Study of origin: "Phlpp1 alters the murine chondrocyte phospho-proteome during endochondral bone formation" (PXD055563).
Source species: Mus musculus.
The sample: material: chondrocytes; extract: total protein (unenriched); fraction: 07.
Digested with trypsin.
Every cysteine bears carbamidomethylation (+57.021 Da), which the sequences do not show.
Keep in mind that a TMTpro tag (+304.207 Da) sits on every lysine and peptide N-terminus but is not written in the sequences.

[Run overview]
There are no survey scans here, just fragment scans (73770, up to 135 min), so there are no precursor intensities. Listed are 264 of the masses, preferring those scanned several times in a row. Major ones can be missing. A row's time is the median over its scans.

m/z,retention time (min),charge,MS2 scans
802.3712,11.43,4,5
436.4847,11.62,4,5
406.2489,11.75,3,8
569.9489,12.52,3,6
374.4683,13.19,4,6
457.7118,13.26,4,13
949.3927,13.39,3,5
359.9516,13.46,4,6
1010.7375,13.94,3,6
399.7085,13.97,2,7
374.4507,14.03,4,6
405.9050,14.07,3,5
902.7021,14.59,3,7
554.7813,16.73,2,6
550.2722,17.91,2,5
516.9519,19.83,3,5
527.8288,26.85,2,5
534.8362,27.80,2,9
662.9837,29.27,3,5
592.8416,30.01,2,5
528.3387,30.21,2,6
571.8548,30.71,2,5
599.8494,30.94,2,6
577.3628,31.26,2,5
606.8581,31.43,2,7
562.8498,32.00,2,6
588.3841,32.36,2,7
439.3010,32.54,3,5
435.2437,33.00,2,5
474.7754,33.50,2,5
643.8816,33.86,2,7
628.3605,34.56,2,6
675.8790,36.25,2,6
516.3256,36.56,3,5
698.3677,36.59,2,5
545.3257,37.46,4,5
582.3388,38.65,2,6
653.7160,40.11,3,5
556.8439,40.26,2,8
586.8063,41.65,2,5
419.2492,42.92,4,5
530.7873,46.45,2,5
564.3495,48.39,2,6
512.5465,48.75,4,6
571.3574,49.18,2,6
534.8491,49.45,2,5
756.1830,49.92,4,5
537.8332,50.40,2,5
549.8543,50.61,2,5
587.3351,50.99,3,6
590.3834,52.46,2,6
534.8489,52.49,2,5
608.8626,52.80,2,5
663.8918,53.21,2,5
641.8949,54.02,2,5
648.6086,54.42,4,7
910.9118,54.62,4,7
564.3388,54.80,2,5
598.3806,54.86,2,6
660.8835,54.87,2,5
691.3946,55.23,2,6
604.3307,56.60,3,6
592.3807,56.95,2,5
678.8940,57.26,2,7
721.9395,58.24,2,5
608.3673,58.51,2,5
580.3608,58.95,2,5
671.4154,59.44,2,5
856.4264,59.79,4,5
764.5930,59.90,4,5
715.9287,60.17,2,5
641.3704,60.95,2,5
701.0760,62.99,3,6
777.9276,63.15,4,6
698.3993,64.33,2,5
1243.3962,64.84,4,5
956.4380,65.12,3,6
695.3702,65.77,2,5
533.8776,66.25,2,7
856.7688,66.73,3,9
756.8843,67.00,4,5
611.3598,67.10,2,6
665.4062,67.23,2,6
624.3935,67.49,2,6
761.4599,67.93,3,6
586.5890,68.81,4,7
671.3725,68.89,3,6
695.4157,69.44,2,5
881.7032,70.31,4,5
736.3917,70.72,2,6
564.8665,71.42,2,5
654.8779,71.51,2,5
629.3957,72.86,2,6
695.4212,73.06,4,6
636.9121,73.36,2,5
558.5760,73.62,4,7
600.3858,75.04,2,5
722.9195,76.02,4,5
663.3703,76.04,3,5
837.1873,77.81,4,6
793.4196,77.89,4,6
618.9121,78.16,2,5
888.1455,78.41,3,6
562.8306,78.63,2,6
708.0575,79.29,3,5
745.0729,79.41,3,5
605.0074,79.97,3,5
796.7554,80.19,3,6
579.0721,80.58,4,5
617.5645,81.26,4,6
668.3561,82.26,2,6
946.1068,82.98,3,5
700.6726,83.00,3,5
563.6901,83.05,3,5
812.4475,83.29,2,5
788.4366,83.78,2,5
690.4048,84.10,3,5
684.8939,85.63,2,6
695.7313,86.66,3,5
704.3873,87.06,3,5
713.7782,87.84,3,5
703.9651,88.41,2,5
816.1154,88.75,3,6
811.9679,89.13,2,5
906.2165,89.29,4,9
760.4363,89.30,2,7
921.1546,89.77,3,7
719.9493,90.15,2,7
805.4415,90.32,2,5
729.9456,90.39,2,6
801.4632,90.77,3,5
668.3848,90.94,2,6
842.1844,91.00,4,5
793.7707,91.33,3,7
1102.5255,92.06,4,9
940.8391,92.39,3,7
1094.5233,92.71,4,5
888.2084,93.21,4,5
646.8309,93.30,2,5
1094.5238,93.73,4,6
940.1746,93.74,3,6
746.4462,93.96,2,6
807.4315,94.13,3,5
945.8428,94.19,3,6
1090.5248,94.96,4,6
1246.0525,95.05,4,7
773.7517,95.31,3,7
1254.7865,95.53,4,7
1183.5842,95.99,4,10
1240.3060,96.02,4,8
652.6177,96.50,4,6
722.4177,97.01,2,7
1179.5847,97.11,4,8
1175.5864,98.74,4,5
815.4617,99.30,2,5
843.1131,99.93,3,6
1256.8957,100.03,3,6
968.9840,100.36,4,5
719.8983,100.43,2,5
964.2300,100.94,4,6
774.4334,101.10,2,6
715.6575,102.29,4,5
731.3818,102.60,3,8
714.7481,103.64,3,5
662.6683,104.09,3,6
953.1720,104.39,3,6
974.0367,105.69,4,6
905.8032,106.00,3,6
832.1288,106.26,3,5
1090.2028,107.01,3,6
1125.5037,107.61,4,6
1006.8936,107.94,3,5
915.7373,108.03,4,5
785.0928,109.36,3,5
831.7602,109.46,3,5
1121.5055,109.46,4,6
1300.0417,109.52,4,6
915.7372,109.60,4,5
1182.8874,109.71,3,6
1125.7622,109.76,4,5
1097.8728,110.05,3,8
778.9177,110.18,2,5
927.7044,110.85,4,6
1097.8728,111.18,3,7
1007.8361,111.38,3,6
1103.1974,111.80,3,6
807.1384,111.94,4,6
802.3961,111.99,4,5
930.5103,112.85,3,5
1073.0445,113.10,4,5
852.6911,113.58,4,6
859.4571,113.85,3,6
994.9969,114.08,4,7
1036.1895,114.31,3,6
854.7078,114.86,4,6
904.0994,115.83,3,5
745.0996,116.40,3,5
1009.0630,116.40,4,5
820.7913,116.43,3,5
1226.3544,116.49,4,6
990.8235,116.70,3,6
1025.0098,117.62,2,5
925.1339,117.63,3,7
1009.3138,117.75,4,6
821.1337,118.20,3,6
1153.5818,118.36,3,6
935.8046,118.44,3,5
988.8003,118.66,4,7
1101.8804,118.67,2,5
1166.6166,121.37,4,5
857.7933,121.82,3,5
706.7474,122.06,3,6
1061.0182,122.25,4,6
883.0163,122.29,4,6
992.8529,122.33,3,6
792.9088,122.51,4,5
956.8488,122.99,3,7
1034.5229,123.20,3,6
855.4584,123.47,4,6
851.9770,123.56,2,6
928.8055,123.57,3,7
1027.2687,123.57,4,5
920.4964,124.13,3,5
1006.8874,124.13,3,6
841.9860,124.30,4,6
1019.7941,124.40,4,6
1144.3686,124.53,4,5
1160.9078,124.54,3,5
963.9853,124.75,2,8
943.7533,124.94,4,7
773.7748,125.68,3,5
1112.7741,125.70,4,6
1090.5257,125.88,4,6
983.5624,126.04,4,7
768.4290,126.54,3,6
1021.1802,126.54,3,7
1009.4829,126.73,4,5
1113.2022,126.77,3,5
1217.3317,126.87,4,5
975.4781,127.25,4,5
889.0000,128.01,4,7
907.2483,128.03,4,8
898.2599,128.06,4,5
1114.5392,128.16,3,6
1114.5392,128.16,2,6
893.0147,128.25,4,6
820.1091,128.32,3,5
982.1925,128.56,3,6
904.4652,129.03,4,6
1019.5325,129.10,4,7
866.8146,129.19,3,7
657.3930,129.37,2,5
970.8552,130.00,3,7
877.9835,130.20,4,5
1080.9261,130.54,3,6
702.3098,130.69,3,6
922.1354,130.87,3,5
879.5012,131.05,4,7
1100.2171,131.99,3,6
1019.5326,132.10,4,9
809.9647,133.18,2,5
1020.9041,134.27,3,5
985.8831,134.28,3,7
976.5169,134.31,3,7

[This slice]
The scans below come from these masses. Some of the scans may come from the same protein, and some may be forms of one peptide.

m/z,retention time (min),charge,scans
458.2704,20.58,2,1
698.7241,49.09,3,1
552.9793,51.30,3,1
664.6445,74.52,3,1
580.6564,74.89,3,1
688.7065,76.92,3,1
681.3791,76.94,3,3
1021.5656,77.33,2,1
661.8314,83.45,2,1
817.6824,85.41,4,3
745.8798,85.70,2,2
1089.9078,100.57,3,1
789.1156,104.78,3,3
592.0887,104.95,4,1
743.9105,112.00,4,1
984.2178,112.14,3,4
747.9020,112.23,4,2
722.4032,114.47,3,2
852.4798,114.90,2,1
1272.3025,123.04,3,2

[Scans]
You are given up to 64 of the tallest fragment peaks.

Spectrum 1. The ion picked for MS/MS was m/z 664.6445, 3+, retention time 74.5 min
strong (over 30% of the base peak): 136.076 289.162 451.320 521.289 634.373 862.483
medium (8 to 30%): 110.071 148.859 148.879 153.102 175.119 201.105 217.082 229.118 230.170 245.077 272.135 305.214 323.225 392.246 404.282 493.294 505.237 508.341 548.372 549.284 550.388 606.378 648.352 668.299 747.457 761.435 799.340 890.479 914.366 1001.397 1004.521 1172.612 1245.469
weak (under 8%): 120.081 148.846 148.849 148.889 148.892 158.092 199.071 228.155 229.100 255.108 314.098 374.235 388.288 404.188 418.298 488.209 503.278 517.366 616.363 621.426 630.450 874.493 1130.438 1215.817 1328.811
Best candidate: SEILDESDMYTDNR [firm]
Annotated peaks:
136.076 → Imm-Y
158.092 → y1-NH3
175.119 → y1
199.071 → internal-ES-H2O
217.082 → internal-ES
229.118 → internal-LD
245.077 → internal-DE
272.135 → y2-NH3
289.162 → y2
305.214 → tag ion
392.246 → b1
404.188 → y3
488.209 → y4-NH3
493.294 → a2
503.278 → b2-H2O
505.237 → y4
521.289 → b2
606.378 → a3
616.363 → b3-H2O
634.373 → b3
668.299 → y5
747.457 → b4
799.340 → y6
862.483 → b5
914.366 → y7
1001.397 → y8
1130.438 → y9
1245.469 → y10

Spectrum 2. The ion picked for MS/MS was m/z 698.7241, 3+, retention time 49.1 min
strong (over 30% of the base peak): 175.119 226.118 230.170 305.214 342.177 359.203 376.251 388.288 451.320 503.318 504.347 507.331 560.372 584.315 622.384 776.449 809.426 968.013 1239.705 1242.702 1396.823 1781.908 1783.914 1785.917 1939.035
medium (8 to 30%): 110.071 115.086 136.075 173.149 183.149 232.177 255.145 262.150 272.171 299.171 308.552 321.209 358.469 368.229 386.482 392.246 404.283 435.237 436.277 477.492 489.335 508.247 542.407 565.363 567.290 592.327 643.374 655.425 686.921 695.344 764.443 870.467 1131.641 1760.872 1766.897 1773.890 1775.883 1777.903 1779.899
Best candidate: GTEFNKPQPQPSR [firm]
Annotated peaks:
175.119 → y1
262.150 → y2
305.214 → tag ion
342.177 → y3-NH3
359.203 → y3
567.290 → y5-NH3
584.315 → y5
592.327 → b3
643.374 → b6++
695.344 → y6-NH3
809.426 → y7

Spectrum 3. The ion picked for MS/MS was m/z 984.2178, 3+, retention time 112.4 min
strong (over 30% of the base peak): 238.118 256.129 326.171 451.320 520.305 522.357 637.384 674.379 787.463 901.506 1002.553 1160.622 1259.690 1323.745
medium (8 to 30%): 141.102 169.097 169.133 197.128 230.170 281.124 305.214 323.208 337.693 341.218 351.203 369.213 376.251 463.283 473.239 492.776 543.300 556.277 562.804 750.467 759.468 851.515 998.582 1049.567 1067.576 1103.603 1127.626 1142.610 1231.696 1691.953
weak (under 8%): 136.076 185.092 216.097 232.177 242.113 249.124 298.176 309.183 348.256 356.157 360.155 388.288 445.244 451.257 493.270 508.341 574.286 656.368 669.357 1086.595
Best candidate: ASGPGLNTTGVPASLPVEFTIDAK [firm]
Annotated peaks:
141.102 → internal-PA-CO
169.097 → internal-PA
169.133 → internal-VP-CO
197.128 → internal-VP
216.097 → internal-NT
238.118 → internal-PAS-H2O
242.113 → internal-SGP
249.124 → internal-FT
256.129 → internal-PAS
298.176 → internal-SLP
305.214 → tag ion
326.171 → internal-PVE
348.256 → a1
369.213 → internal-PASL
376.251 → b1
451.320 → y1
463.283 → b2
473.239 → internal-PVEF
520.305 → b3
522.357 → y2
574.286 → internal-PVEFT
637.384 → y3
656.368 → b5-H2O
674.379 → b5
750.467 → y4
759.468 → a6
787.463 → b6
851.515 → y5
901.506 → b7
998.582 → y6
1002.553 → b8
1103.603 → b9
1127.626 → y7
1142.610 → b10-H2O
1160.622 → b10
1231.696 → a11
1259.690 → b11
1323.745 → y9
1691.953 → y13

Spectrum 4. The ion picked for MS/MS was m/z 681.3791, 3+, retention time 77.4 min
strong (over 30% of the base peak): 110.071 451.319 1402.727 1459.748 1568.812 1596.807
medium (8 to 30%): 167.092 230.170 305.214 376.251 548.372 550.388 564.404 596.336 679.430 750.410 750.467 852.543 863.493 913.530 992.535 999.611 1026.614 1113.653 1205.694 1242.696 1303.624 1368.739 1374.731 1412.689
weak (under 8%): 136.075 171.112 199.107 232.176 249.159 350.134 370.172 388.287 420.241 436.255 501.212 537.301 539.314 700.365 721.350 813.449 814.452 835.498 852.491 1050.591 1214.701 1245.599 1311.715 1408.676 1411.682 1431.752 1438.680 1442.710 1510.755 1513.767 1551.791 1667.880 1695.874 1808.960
Best candidate: AYGPGIEPTGNMVK [firm]
Annotated peaks:
136.075 → Imm-Y
305.214 → tag ion
376.251 → b1
451.319 → y1
539.314 → b2
550.388 → y2
596.336 → b3
750.410 → b5
835.498 → a6
852.491 → y5
863.493 → b6
992.535 → b7
1050.591 → y7

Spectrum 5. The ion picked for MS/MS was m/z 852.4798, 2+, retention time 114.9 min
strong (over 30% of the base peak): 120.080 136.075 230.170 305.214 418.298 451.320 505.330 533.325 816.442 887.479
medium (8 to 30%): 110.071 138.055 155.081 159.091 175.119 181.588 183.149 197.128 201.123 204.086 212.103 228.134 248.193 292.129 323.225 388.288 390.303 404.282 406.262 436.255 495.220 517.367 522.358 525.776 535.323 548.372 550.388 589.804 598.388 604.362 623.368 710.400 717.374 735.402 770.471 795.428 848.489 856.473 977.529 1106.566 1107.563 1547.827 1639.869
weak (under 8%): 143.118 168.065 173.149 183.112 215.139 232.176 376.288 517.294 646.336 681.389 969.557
Best candidate: LDAMLEEFK [firm]
Annotated peaks:
120.080 → Imm-F
305.214 → tag ion
390.303 → a1
418.298 → b1
451.320 → y1
505.330 → a2
533.325 → b2
598.388 → y2
604.362 → b3
710.400 → y3-NH3
735.402 → b4
848.489 → b5
856.473 → y4
969.557 → y5
977.529 → b6
1106.566 → b7
1107.563 → b7 iso1

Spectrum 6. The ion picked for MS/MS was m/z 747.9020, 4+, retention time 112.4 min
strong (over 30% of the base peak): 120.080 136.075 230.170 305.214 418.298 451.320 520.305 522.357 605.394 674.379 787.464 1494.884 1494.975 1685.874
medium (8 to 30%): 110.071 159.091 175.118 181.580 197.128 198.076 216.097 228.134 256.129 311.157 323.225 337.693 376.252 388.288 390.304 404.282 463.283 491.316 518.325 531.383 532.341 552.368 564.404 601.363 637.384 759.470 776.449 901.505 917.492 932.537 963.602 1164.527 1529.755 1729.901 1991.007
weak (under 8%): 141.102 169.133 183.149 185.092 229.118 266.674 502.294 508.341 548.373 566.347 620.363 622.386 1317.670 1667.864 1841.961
Best candidate: ASGPGLNTTGVPASLPVEFTIDAK with a calcium ion in place of two protons (+37.947 Da) (unlocalised) [tentative]
Annotated peaks:
120.080 → Imm-F
256.129 → internal-PAS
305.214 → tag ion
376.252 → b1
451.320 → y1
463.283 → b2
502.294 → b3-H2O
520.305 → b3
522.357 → y2
620.363 → y3-NH3
637.384 → y3
674.379 → b5
759.470 → a6
787.464 → b6
901.505 → b7
1729.901 → y13
1991.007 → b18

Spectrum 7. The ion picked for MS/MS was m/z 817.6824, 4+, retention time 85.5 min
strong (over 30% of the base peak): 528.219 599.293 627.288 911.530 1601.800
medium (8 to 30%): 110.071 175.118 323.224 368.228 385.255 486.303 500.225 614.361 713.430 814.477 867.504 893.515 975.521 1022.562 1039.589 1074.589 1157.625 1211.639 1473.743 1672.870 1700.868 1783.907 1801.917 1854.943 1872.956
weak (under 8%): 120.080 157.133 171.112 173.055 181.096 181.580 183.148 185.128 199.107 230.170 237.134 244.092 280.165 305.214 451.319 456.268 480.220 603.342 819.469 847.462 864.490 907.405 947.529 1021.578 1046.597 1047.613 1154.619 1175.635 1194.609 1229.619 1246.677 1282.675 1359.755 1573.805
Best candidate: FGGEHVPNSPFQVTALAGDQPTVQTPLR [firm]
Annotated peaks:
110.071 → Imm-H
120.080 → Imm-F
157.133 → internal-AL-CO
171.112 → internal-PT-CO
173.055 → internal-GD
175.118 → y1
181.096 → internal-PT-H2O
185.128 → internal-AL
199.107 → internal-PT
237.134 → internal-HV
244.092 → internal-DQ
305.214 → tag ion
368.228 → y3-NH3
385.255 → y3
456.268 → y8++
486.303 → y4
614.361 → y5
713.430 → y6
814.477 → y7
893.515 → y8-H2O
911.530 → y8
1021.578 → y9-H2O
1022.562 → y9-NH3
1039.589 → y9
1154.619 → y10
1194.609 → y11-NH3
1211.639 → y11
1229.619 → b9
1282.675 → y12
1473.743 → b11
1573.805 → a12
1601.800 → b12
1672.870 → a13
1700.868 → b13
1783.907 → b14-H2O
1801.917 → b14
1854.943 → b15-H2O
1872.956 → b15

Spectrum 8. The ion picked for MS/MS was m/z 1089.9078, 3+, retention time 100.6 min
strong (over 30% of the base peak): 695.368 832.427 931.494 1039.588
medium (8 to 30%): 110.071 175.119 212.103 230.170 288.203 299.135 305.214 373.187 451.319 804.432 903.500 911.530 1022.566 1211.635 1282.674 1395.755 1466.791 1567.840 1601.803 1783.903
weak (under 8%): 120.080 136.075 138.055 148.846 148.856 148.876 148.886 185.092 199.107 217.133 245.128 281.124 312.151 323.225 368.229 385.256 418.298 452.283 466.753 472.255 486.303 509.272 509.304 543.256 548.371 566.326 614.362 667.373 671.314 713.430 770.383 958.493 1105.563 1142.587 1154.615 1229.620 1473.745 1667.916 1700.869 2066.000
The same neutral mass as scan 7, in a different charge state, but 15 min later. Shared peaks include that scan's y4, y5, y6, y8, y9, y10, y11 and y12.
Best candidate: FGGEHVPNSPFQVTALAGDQPTVQTPLR [firm]
Annotated peaks:
110.071 → Imm-H
120.080 → Imm-F
175.119 → y1
185.092 → internal-SP
199.107 → internal-PT
212.103 → internal-PN
217.133 → internal-PF-CO
245.128 → internal-PF
281.124 → internal-PNS-H2O
288.203 → y2
299.135 → internal-PNS
305.214 → tag ion
368.229 → y3-NH3
373.187 → internal-PFQ
385.256 → y3
452.283 → b1
472.255 → internal-PFQV
486.303 → y4
509.304 → b2
543.256 → internal-PNSPF
566.326 → b3
614.362 → y5
667.373 → a4
671.314 → internal-PNSPFQ
695.368 → b4
713.430 → y6
804.432 → a5
832.427 → b5
903.500 → a6
911.530 → y8
931.494 → b6
1022.566 → y9-NH3
1039.588 → y9
1142.587 → b8
1154.615 → y10
1211.635 → y11
1229.620 → b9
1282.674 → y12
1395.755 → y13
1466.791 → y14
1473.745 → b11
1567.840 → y15
1601.803 → b12
1700.869 → b13
1783.903 → b14-H2O

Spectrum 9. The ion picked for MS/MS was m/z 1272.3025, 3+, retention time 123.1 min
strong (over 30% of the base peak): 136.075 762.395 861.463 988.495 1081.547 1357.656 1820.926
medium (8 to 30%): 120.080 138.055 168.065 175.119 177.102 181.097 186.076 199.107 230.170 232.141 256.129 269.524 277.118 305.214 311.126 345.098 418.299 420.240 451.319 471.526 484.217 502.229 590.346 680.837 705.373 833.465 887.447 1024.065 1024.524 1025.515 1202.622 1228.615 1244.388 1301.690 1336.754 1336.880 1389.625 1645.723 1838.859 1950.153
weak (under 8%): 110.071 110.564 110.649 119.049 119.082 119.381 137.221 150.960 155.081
Best candidate: DLGDGVYGFEYYPTIPGTYTVTITWGGQNIGR [firm]
Annotated peaks:
120.080 → Imm-F
136.075 → Imm-Y
155.081 → internal-PG
175.119 → y1
181.097 → internal-PT-H2O
199.107 → internal-PT
232.141 → y2
256.129 → internal-PGT
277.118 → internal-FE
305.214 → tag ion
420.240 → b1
590.346 → b3
705.373 → b4
762.395 → b5
833.465 → a6
861.463 → b6
887.447 → y8
988.495 → y9
1024.524 → b7
1081.547 → b8
1202.622 → y11
1228.615 → b9
1301.690 → y12
1357.656 → b10
1820.926 → y17

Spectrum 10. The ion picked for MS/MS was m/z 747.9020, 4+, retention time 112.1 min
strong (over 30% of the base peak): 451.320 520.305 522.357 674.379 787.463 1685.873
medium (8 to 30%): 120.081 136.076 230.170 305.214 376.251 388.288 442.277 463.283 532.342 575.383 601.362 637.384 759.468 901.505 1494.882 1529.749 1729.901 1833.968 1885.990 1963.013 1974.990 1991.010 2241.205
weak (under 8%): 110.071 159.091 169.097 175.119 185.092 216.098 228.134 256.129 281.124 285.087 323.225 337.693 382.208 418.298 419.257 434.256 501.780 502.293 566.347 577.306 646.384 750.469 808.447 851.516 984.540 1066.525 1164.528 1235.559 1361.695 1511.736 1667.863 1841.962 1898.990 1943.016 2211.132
Against scan 3, this peptide measures about 37.95 Da heavier. The peaks in common include scan 3's b5, b6, b7, y1, y2, y3, y4 and y5. Shifted by that mass: that scan's y9 to 1361.695, y13 to 1729.901.
Best candidate: ASGPGLNTTGVPASLPVEFTIDAK and a calcium ion in place of two protons (+37.947 Da), position not fixed by the fragments [good]
Annotated peaks:
120.081 → Imm-F
169.097 → internal-PA
216.098 → internal-NT
228.134 → internal-LN
256.129 → internal-PAS
305.214 → tag ion
376.251 → b1
382.208 → internal-PGLN
451.320 → y1
463.283 → b2
502.293 → b3-H2O
520.305 → b3
522.357 → y2
637.384 → y3
646.384 → a5
674.379 → b5
750.469 → y4
759.468 → a6
787.463 → b6
851.516 → y5
901.505 → b7
984.540 → b8-H2O
1361.695 → y9
1729.901 → y13
1885.990 → y15
1963.013 → a18
1991.010 → b18

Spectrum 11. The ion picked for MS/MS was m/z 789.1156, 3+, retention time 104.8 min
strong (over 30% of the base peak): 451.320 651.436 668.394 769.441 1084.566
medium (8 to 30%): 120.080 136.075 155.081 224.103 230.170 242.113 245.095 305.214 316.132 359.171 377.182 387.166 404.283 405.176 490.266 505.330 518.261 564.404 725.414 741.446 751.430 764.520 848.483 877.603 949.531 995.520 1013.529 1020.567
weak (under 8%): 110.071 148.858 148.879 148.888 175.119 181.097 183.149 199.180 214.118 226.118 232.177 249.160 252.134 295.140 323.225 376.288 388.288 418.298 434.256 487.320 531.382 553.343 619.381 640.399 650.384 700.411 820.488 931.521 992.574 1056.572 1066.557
Best candidate: VTYTPM(+15.99)APGSYLISIK [firm]
Annotated peaks:
136.075 → Imm-Y
155.081 → internal-PG
224.103 → internal-PGS-H2O
226.118 → internal-APG
242.113 → internal-PGS
245.095 → internal-PM(+15.99)
305.214 → tag ion
316.132 → internal-PM(+15.99)A
376.288 → a1
404.283 → b1
405.176 → internal-PGSY
451.320 → y1
487.320 → b2-H2O
505.330 → b2
518.261 → internal-PGSYL
564.404 → y2
640.399 → a3
650.384 → b3-H2O
651.436 → y3
668.394 → b3
741.446 → a4
751.430 → b4-H2O
764.520 → y4
769.441 → b4
848.483 → b5-H2O
877.603 → y5
949.531 → b6-CH4SO
995.520 → b6-H2O
1013.529 → b6
1020.567 → b7-CH4SO
1056.572 → a7
1066.557 → b7-H2O
1084.566 → b7

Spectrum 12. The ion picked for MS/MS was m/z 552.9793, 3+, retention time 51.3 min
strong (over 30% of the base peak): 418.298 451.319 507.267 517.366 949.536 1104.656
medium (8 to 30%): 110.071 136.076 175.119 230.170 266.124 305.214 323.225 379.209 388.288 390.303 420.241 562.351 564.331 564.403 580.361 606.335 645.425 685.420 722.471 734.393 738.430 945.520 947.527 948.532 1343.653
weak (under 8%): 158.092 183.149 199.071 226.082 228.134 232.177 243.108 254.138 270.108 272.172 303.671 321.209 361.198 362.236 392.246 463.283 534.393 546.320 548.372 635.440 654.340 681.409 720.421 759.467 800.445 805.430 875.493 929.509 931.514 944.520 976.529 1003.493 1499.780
Best candidate: IVQNCGTEK [firm]
Annotated peaks:
305.214 → tag ion
390.303 → a1
418.298 → b1
451.319 → y1
517.366 → b2
562.351 → y2-H2O
580.361 → y2
645.425 → b3
681.409 → y3
720.421 → y4-H2O
738.430 → y4
759.467 → b4

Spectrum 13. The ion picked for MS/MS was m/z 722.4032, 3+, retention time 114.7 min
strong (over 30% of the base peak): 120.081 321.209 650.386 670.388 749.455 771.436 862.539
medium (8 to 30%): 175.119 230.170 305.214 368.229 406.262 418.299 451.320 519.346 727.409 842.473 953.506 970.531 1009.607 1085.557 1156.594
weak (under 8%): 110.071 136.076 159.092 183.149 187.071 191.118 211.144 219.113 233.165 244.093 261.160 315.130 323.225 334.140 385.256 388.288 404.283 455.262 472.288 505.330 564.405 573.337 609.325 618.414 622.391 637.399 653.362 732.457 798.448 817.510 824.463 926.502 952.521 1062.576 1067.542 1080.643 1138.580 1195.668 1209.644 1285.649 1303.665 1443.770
Best candidate: TIMVLFADQATPTSPIR [firm]
Annotated peaks:
120.081 → Imm-F
175.119 → y1
183.149 → internal-PI-CO
187.071 → internal-AD
191.118 → internal-FA-CO
211.144 → internal-PI
219.113 → internal-FA
233.165 → internal-LF-CO
244.093 → internal-DQ
261.160 → internal-LF
305.214 → tag ion
315.130 → internal-ADQ
334.140 → internal-FAD
368.229 → y3-NH3
385.256 → y3
406.262 → b1
455.262 → y4-NH3
472.288 → y4
519.346 → b2
573.337 → y5
622.391 → a3
650.386 → b3
653.362 → y6-NH3
670.388 → y6
749.455 → b4
771.436 → y7
824.463 → y8-H2O
842.473 → y8
862.539 → b5
952.521 → y9-H2O
953.506 → y9-NH3
970.531 → y9
1009.607 → b6
1067.542 → y10-H2O
1080.643 → b7
1085.557 → y10
1138.580 → y11-H2O
1156.594 → y11
1195.668 → b8
1285.649 → y12-H2O
1303.665 → y12

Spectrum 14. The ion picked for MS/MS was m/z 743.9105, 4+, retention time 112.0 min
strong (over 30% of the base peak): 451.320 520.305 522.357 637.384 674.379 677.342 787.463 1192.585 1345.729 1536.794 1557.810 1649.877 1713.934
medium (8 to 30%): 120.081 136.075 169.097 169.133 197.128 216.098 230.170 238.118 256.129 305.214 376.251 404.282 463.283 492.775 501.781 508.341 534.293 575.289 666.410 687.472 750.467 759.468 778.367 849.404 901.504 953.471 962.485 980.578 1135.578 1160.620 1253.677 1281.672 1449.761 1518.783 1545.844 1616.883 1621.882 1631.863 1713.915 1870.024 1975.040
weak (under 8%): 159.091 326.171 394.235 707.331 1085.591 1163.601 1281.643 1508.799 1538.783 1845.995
Best candidate: no peptide assigned

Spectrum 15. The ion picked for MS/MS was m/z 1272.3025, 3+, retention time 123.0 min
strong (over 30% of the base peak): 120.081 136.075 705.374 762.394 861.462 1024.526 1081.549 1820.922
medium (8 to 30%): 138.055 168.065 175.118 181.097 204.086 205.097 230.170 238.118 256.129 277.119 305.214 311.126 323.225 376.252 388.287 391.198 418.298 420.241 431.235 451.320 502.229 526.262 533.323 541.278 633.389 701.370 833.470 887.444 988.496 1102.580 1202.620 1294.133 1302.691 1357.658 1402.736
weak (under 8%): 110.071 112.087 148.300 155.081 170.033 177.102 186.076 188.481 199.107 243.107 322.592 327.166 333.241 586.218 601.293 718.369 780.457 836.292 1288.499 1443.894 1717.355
The same precursor as scan 9 and at about the same time. Shared peaks include that scan's b7, b8, b10, y1, y8, y9, y11 and y17.
Best candidate: DLGDGVYGFEYYPTIPGTYTVTITWGGQNIGR [firm]
Annotated peaks:
112.087 → Imm-R-NH3
120.081 → Imm-F
136.075 → Imm-Y
155.081 → internal-PG
175.118 → y1
177.102 → internal-GF-CO
181.097 → internal-PT-H2O
199.107 → internal-PT
205.097 → internal-GF
238.118 → internal-PGT-H2O
243.107 → internal-QN
256.129 → internal-PGT
277.119 → internal-FE
305.214 → tag ion
420.241 → b1
533.323 → b2
701.370 → y7
705.374 → b4
762.394 → b5
833.470 → a6
861.462 → b6
887.444 → y8
988.496 → y9
1024.526 → b7
1081.549 → b8
1202.620 → y11
1294.133 → y23++
1357.658 → b10
1402.736 → y13
1820.922 → y17

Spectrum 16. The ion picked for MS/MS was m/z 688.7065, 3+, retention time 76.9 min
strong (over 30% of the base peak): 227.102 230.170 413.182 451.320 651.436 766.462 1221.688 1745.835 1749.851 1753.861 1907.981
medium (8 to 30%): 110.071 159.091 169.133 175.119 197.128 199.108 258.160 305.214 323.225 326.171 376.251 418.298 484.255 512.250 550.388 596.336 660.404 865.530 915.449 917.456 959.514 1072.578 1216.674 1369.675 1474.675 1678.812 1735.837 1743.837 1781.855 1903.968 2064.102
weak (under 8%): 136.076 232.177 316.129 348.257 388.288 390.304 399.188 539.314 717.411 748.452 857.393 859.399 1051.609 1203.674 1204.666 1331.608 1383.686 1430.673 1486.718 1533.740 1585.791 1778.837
Best candidate: AYGPGIEPTGNMVK + a sodium ion in place of a proton (+21.982 Da) (site open) [tentative]
Annotated peaks:
136.076 → Imm-Y
305.214 → tag ion
348.257 → a1
376.251 → b1
451.320 → y1
539.314 → b2
550.388 → y2
596.336 → b3
1383.686 → b11
2064.102 → parent

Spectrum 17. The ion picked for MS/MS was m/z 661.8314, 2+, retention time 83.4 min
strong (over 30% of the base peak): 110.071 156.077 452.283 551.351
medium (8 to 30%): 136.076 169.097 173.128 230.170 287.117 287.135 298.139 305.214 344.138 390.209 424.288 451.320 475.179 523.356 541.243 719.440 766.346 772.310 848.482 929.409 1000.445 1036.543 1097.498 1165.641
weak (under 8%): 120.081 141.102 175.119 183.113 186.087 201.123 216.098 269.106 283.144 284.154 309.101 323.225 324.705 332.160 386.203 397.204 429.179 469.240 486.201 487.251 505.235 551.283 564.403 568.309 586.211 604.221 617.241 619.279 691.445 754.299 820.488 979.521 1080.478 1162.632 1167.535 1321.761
Best candidate: FVPAEMGMH [firm]
Annotated peaks:
110.071 → Imm-H
120.081 → Imm-F
141.102 → internal-PA-CO
156.077 → y1
169.097 → internal-PA
269.106 → y2-H2O
287.117 → y2
298.139 → internal-PAE
305.214 → tag ion
344.138 → y3
424.288 → a1
429.179 → internal-PAEM
452.283 → b1
475.179 → y4
486.201 → internal-PAEMG
523.356 → a2
551.351 → b2
586.211 → y5-H2O
604.221 → y5
617.241 → internal-PAEMGM
691.445 → a4
719.440 → b4
754.299 → y7-H2O
772.310 → y7
820.488 → a5
848.482 → b5
979.521 → b6
1036.543 → b7

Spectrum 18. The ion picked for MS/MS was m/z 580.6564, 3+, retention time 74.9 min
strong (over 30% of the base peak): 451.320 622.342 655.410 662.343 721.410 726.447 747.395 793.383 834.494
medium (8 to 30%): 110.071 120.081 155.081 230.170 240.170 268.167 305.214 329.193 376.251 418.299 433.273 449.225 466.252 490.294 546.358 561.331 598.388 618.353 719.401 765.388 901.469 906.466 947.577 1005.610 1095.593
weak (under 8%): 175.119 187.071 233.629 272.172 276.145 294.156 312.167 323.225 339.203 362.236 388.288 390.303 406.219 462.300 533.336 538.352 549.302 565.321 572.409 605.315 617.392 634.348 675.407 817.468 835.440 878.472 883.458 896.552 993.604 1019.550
Best candidate: AGNN(+0.98)MLLVGVHGPR [fair]; alternatively AGN(+0.98)NMLLVGVHGPR [speculative]
Localization is not certain.
Annotated peaks (best match):
110.071 → Imm-H
155.081 → internal-GP
175.119 → y1
233.629 → y4++
272.172 → y2
294.156 → internal-GVH
305.214 → tag ion
312.167 → y3-NH3
329.193 → y3
376.251 → b1
433.273 → b2
449.225 → y4-NH3
466.252 → y4
565.321 → y5
605.315 → y6-NH3
622.342 → y6
634.348 → a4
662.343 → b4
721.410 → y7
765.388 → a5
793.383 → b5
817.468 → y8-NH3
834.494 → y8
878.472 → a6
906.466 → b6
947.577 → y9
1019.550 → b7

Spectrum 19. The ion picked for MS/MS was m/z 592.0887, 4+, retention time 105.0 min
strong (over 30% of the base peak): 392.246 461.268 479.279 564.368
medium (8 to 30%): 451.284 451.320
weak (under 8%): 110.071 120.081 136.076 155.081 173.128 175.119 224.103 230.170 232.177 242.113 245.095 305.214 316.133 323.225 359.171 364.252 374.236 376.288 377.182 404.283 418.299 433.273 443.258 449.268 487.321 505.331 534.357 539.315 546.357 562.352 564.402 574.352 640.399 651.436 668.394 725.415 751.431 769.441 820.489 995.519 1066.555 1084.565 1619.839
The same neutral mass as scan 11, in a different charge state and at about the same time. The peaks in common include scan 11's b1, b2, b3, b4, b7, y1, y2 and y3.
Best candidate: VTYTPM(+15.99)APGSYLISIK [firm]
Annotated peaks:
136.076 → Imm-Y
305.214 → tag ion
376.288 → a1
404.283 → b1
451.320 → y1
487.321 → b2-H2O
505.331 → b2
564.402 → y2
640.399 → a3
651.436 → y3
668.394 → b3
751.431 → b4-H2O
769.441 → b4
995.519 → b6-H2O
1066.555 → b7-H2O
1084.565 → b7

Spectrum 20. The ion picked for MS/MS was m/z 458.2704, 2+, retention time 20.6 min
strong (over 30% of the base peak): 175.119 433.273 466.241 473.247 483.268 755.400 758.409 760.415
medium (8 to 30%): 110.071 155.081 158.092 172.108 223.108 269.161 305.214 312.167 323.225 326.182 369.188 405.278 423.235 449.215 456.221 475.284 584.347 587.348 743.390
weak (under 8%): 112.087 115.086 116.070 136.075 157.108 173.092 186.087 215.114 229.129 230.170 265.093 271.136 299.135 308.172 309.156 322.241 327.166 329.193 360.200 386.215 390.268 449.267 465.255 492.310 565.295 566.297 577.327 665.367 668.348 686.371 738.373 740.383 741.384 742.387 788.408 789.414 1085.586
Best candidate: AGPGPGR [fair]; alternatively APGGPGR [speculative]
These differ by one swap of neighbours.
Annotated peaks (best match):
112.087 → Imm-R-NH3
157.108 → y1-H2O
158.092 → y1-NH3
175.119 → y1
215.114 → y2-NH3
305.214 → tag ion
309.156 → internal-GPGP
312.167 → y3-NH3
329.193 → y3
369.188 → y4-NH3
386.215 → y4
405.278 → a2
433.273 → b2
449.267 → parent-H2O++
466.241 → y5-NH3
483.268 → y5
587.348 → b4

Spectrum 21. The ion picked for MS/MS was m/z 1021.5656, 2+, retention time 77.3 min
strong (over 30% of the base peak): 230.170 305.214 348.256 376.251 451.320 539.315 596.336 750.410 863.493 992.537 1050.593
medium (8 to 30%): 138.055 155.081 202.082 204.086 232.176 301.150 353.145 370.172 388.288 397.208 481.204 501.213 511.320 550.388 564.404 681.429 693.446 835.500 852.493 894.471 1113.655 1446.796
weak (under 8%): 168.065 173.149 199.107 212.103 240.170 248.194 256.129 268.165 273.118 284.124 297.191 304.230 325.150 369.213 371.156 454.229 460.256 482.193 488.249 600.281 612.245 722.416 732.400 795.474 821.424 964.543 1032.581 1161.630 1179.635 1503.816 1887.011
The same neutral mass as scan 4, at another charge and at about the same time. Recurring here: scan 4's b3, b5, b6, b7, y1, y2, y5 and y7.
Best candidate: AYGPGIEPTGNMVK [firm]
Annotated peaks:
155.081 → internal-GP
199.107 → internal-PT
212.103 → internal-GPG
256.129 → internal-PTG
268.165 → internal-PGI
273.118 → internal-TGN
305.214 → tag ion
348.256 → a1
370.172 → internal-PTGN
376.251 → b1
397.208 → internal-PGIE
451.320 → y1
501.213 → internal-PTGNM
511.320 → a2
539.315 → b2
550.388 → y2
596.336 → b3
600.281 → internal-PTGNMV
681.429 → y3
722.416 → a5
732.400 → b5-H2O
750.410 → b5
795.474 → y4
835.500 → a6
852.493 → y5
863.493 → b6
964.543 → a7
992.537 → b7
1032.581 → y7-H2O
1050.593 → y7
1161.630 → y8-H2O
1179.635 → y8
1446.796 → y11
1503.816 → y12

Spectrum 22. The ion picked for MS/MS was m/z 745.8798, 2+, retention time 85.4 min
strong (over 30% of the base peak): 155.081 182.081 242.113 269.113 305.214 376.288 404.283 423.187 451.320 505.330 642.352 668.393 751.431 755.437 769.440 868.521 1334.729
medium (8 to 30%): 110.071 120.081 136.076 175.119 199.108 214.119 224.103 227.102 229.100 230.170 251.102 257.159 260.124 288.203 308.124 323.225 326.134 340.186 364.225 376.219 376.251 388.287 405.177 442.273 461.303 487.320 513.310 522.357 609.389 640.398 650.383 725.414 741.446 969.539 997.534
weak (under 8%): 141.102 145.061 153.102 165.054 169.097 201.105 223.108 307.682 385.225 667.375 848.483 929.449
Compared with scan 11, this peptide measures about 874.58 Da lighter. Shared peaks include scan 11's b1, b2, b3 and b4.
Best candidate: VTYTPMAPGSY [firm]
Annotated peaks:
136.076 → Imm-Y
141.102 → internal-AP-CO
145.061 → internal-GS
155.081 → internal-PG
169.097 → internal-AP
182.081 → y1
199.108 → internal-TP
201.105 → internal-PM-CO
224.103 → internal-PGS-H2O
229.100 → internal-PM
242.113 → internal-PGS
251.102 → y2-H2O
269.113 → y2
305.214 → tag ion
308.124 → y3-H2O
326.134 → y3
376.288 → a1
404.283 → b1
405.177 → y4-H2O
423.187 → y4
487.320 → b2-H2O
505.330 → b2
640.398 → a3
650.383 → b3-H2O
668.393 → b3
741.446 → a4
751.431 → b4-H2O
769.440 → b4
848.483 → b5-H2O
969.539 → a6
997.534 → b6

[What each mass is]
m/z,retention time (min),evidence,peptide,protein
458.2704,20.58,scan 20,AGPGPGR (uncertain),-
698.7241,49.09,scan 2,GTEFNKPQPQPSR,Ercc6l
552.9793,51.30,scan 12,IVQNCGTEK,Cnnm4 (or a close relative)
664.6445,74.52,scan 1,SEILDESDMYTDNR,Cnnm4
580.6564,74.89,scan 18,AGNN(+0.98)MLLVGVHGPR (site uncertain),Flna
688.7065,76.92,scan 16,AYGPGIEPTGNMVK with a sodium ion in place of a proton (+21.982 Da); the site is not settled (only a guess),"Flna, if the peptide is right"
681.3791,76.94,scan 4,AYGPGIEPTGNMVK,Flna
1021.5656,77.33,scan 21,AYGPGIEPTGNMVK,Flna
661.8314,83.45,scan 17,FVPAEMGMH,Flna
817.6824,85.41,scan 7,FGGEHVPNSPFQVTALAGDQPTVQTPLR,Flna
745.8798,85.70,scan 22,VTYTPMAPGSY,Flna
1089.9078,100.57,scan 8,FGGEHVPNSPFQVTALAGDQPTVQTPLR,Flna
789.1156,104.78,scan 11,VTYTPM(+15.99)APGSYLISIK,Flna
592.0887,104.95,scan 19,VTYTPM(+15.99)APGSYLISIK,Flna
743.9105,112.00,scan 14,unassigned,-
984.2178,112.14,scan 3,ASGPGLNTTGVPASLPVEFTIDAK,Flna
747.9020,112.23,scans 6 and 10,"ASGPGLNTTGVPASLPVEFTIDAK, carrying a calcium ion in place of two protons (+37.947 Da) at an undetermined site",Flna
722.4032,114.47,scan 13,TIMVLFADQATPTSPIR,Flna
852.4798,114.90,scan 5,LDAMLEEFK,Cnnm4 (or a close relative)
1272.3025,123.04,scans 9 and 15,DLGDGVYGFEYYPTIPGTYTVTITWGGQNIGR,Flna

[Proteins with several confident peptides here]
- Scans 1, 5 and 12: 3 peptides of Metal transporter CNNM4 (Cnnm4, Q69ZF7). These scans cover residues 213-221, 455-463 and 503-516 of its 771 residues. 2 of the peptides could also come from a close relative.
- Scans 3, 4, 7, 8, 9, 10, 11, 13, 15, 17, 18, 19, 21 and 22: 9 peptides of Filamin-A (Flna, Q8BTM8). These scans cover residues 286-299, 532-563, 847-863, 1550-1573, 1726-1753, 2202-2210, 2485-2500 and 2585-2598 of its 2647 residues. Scans 6 and 16 may belong here too.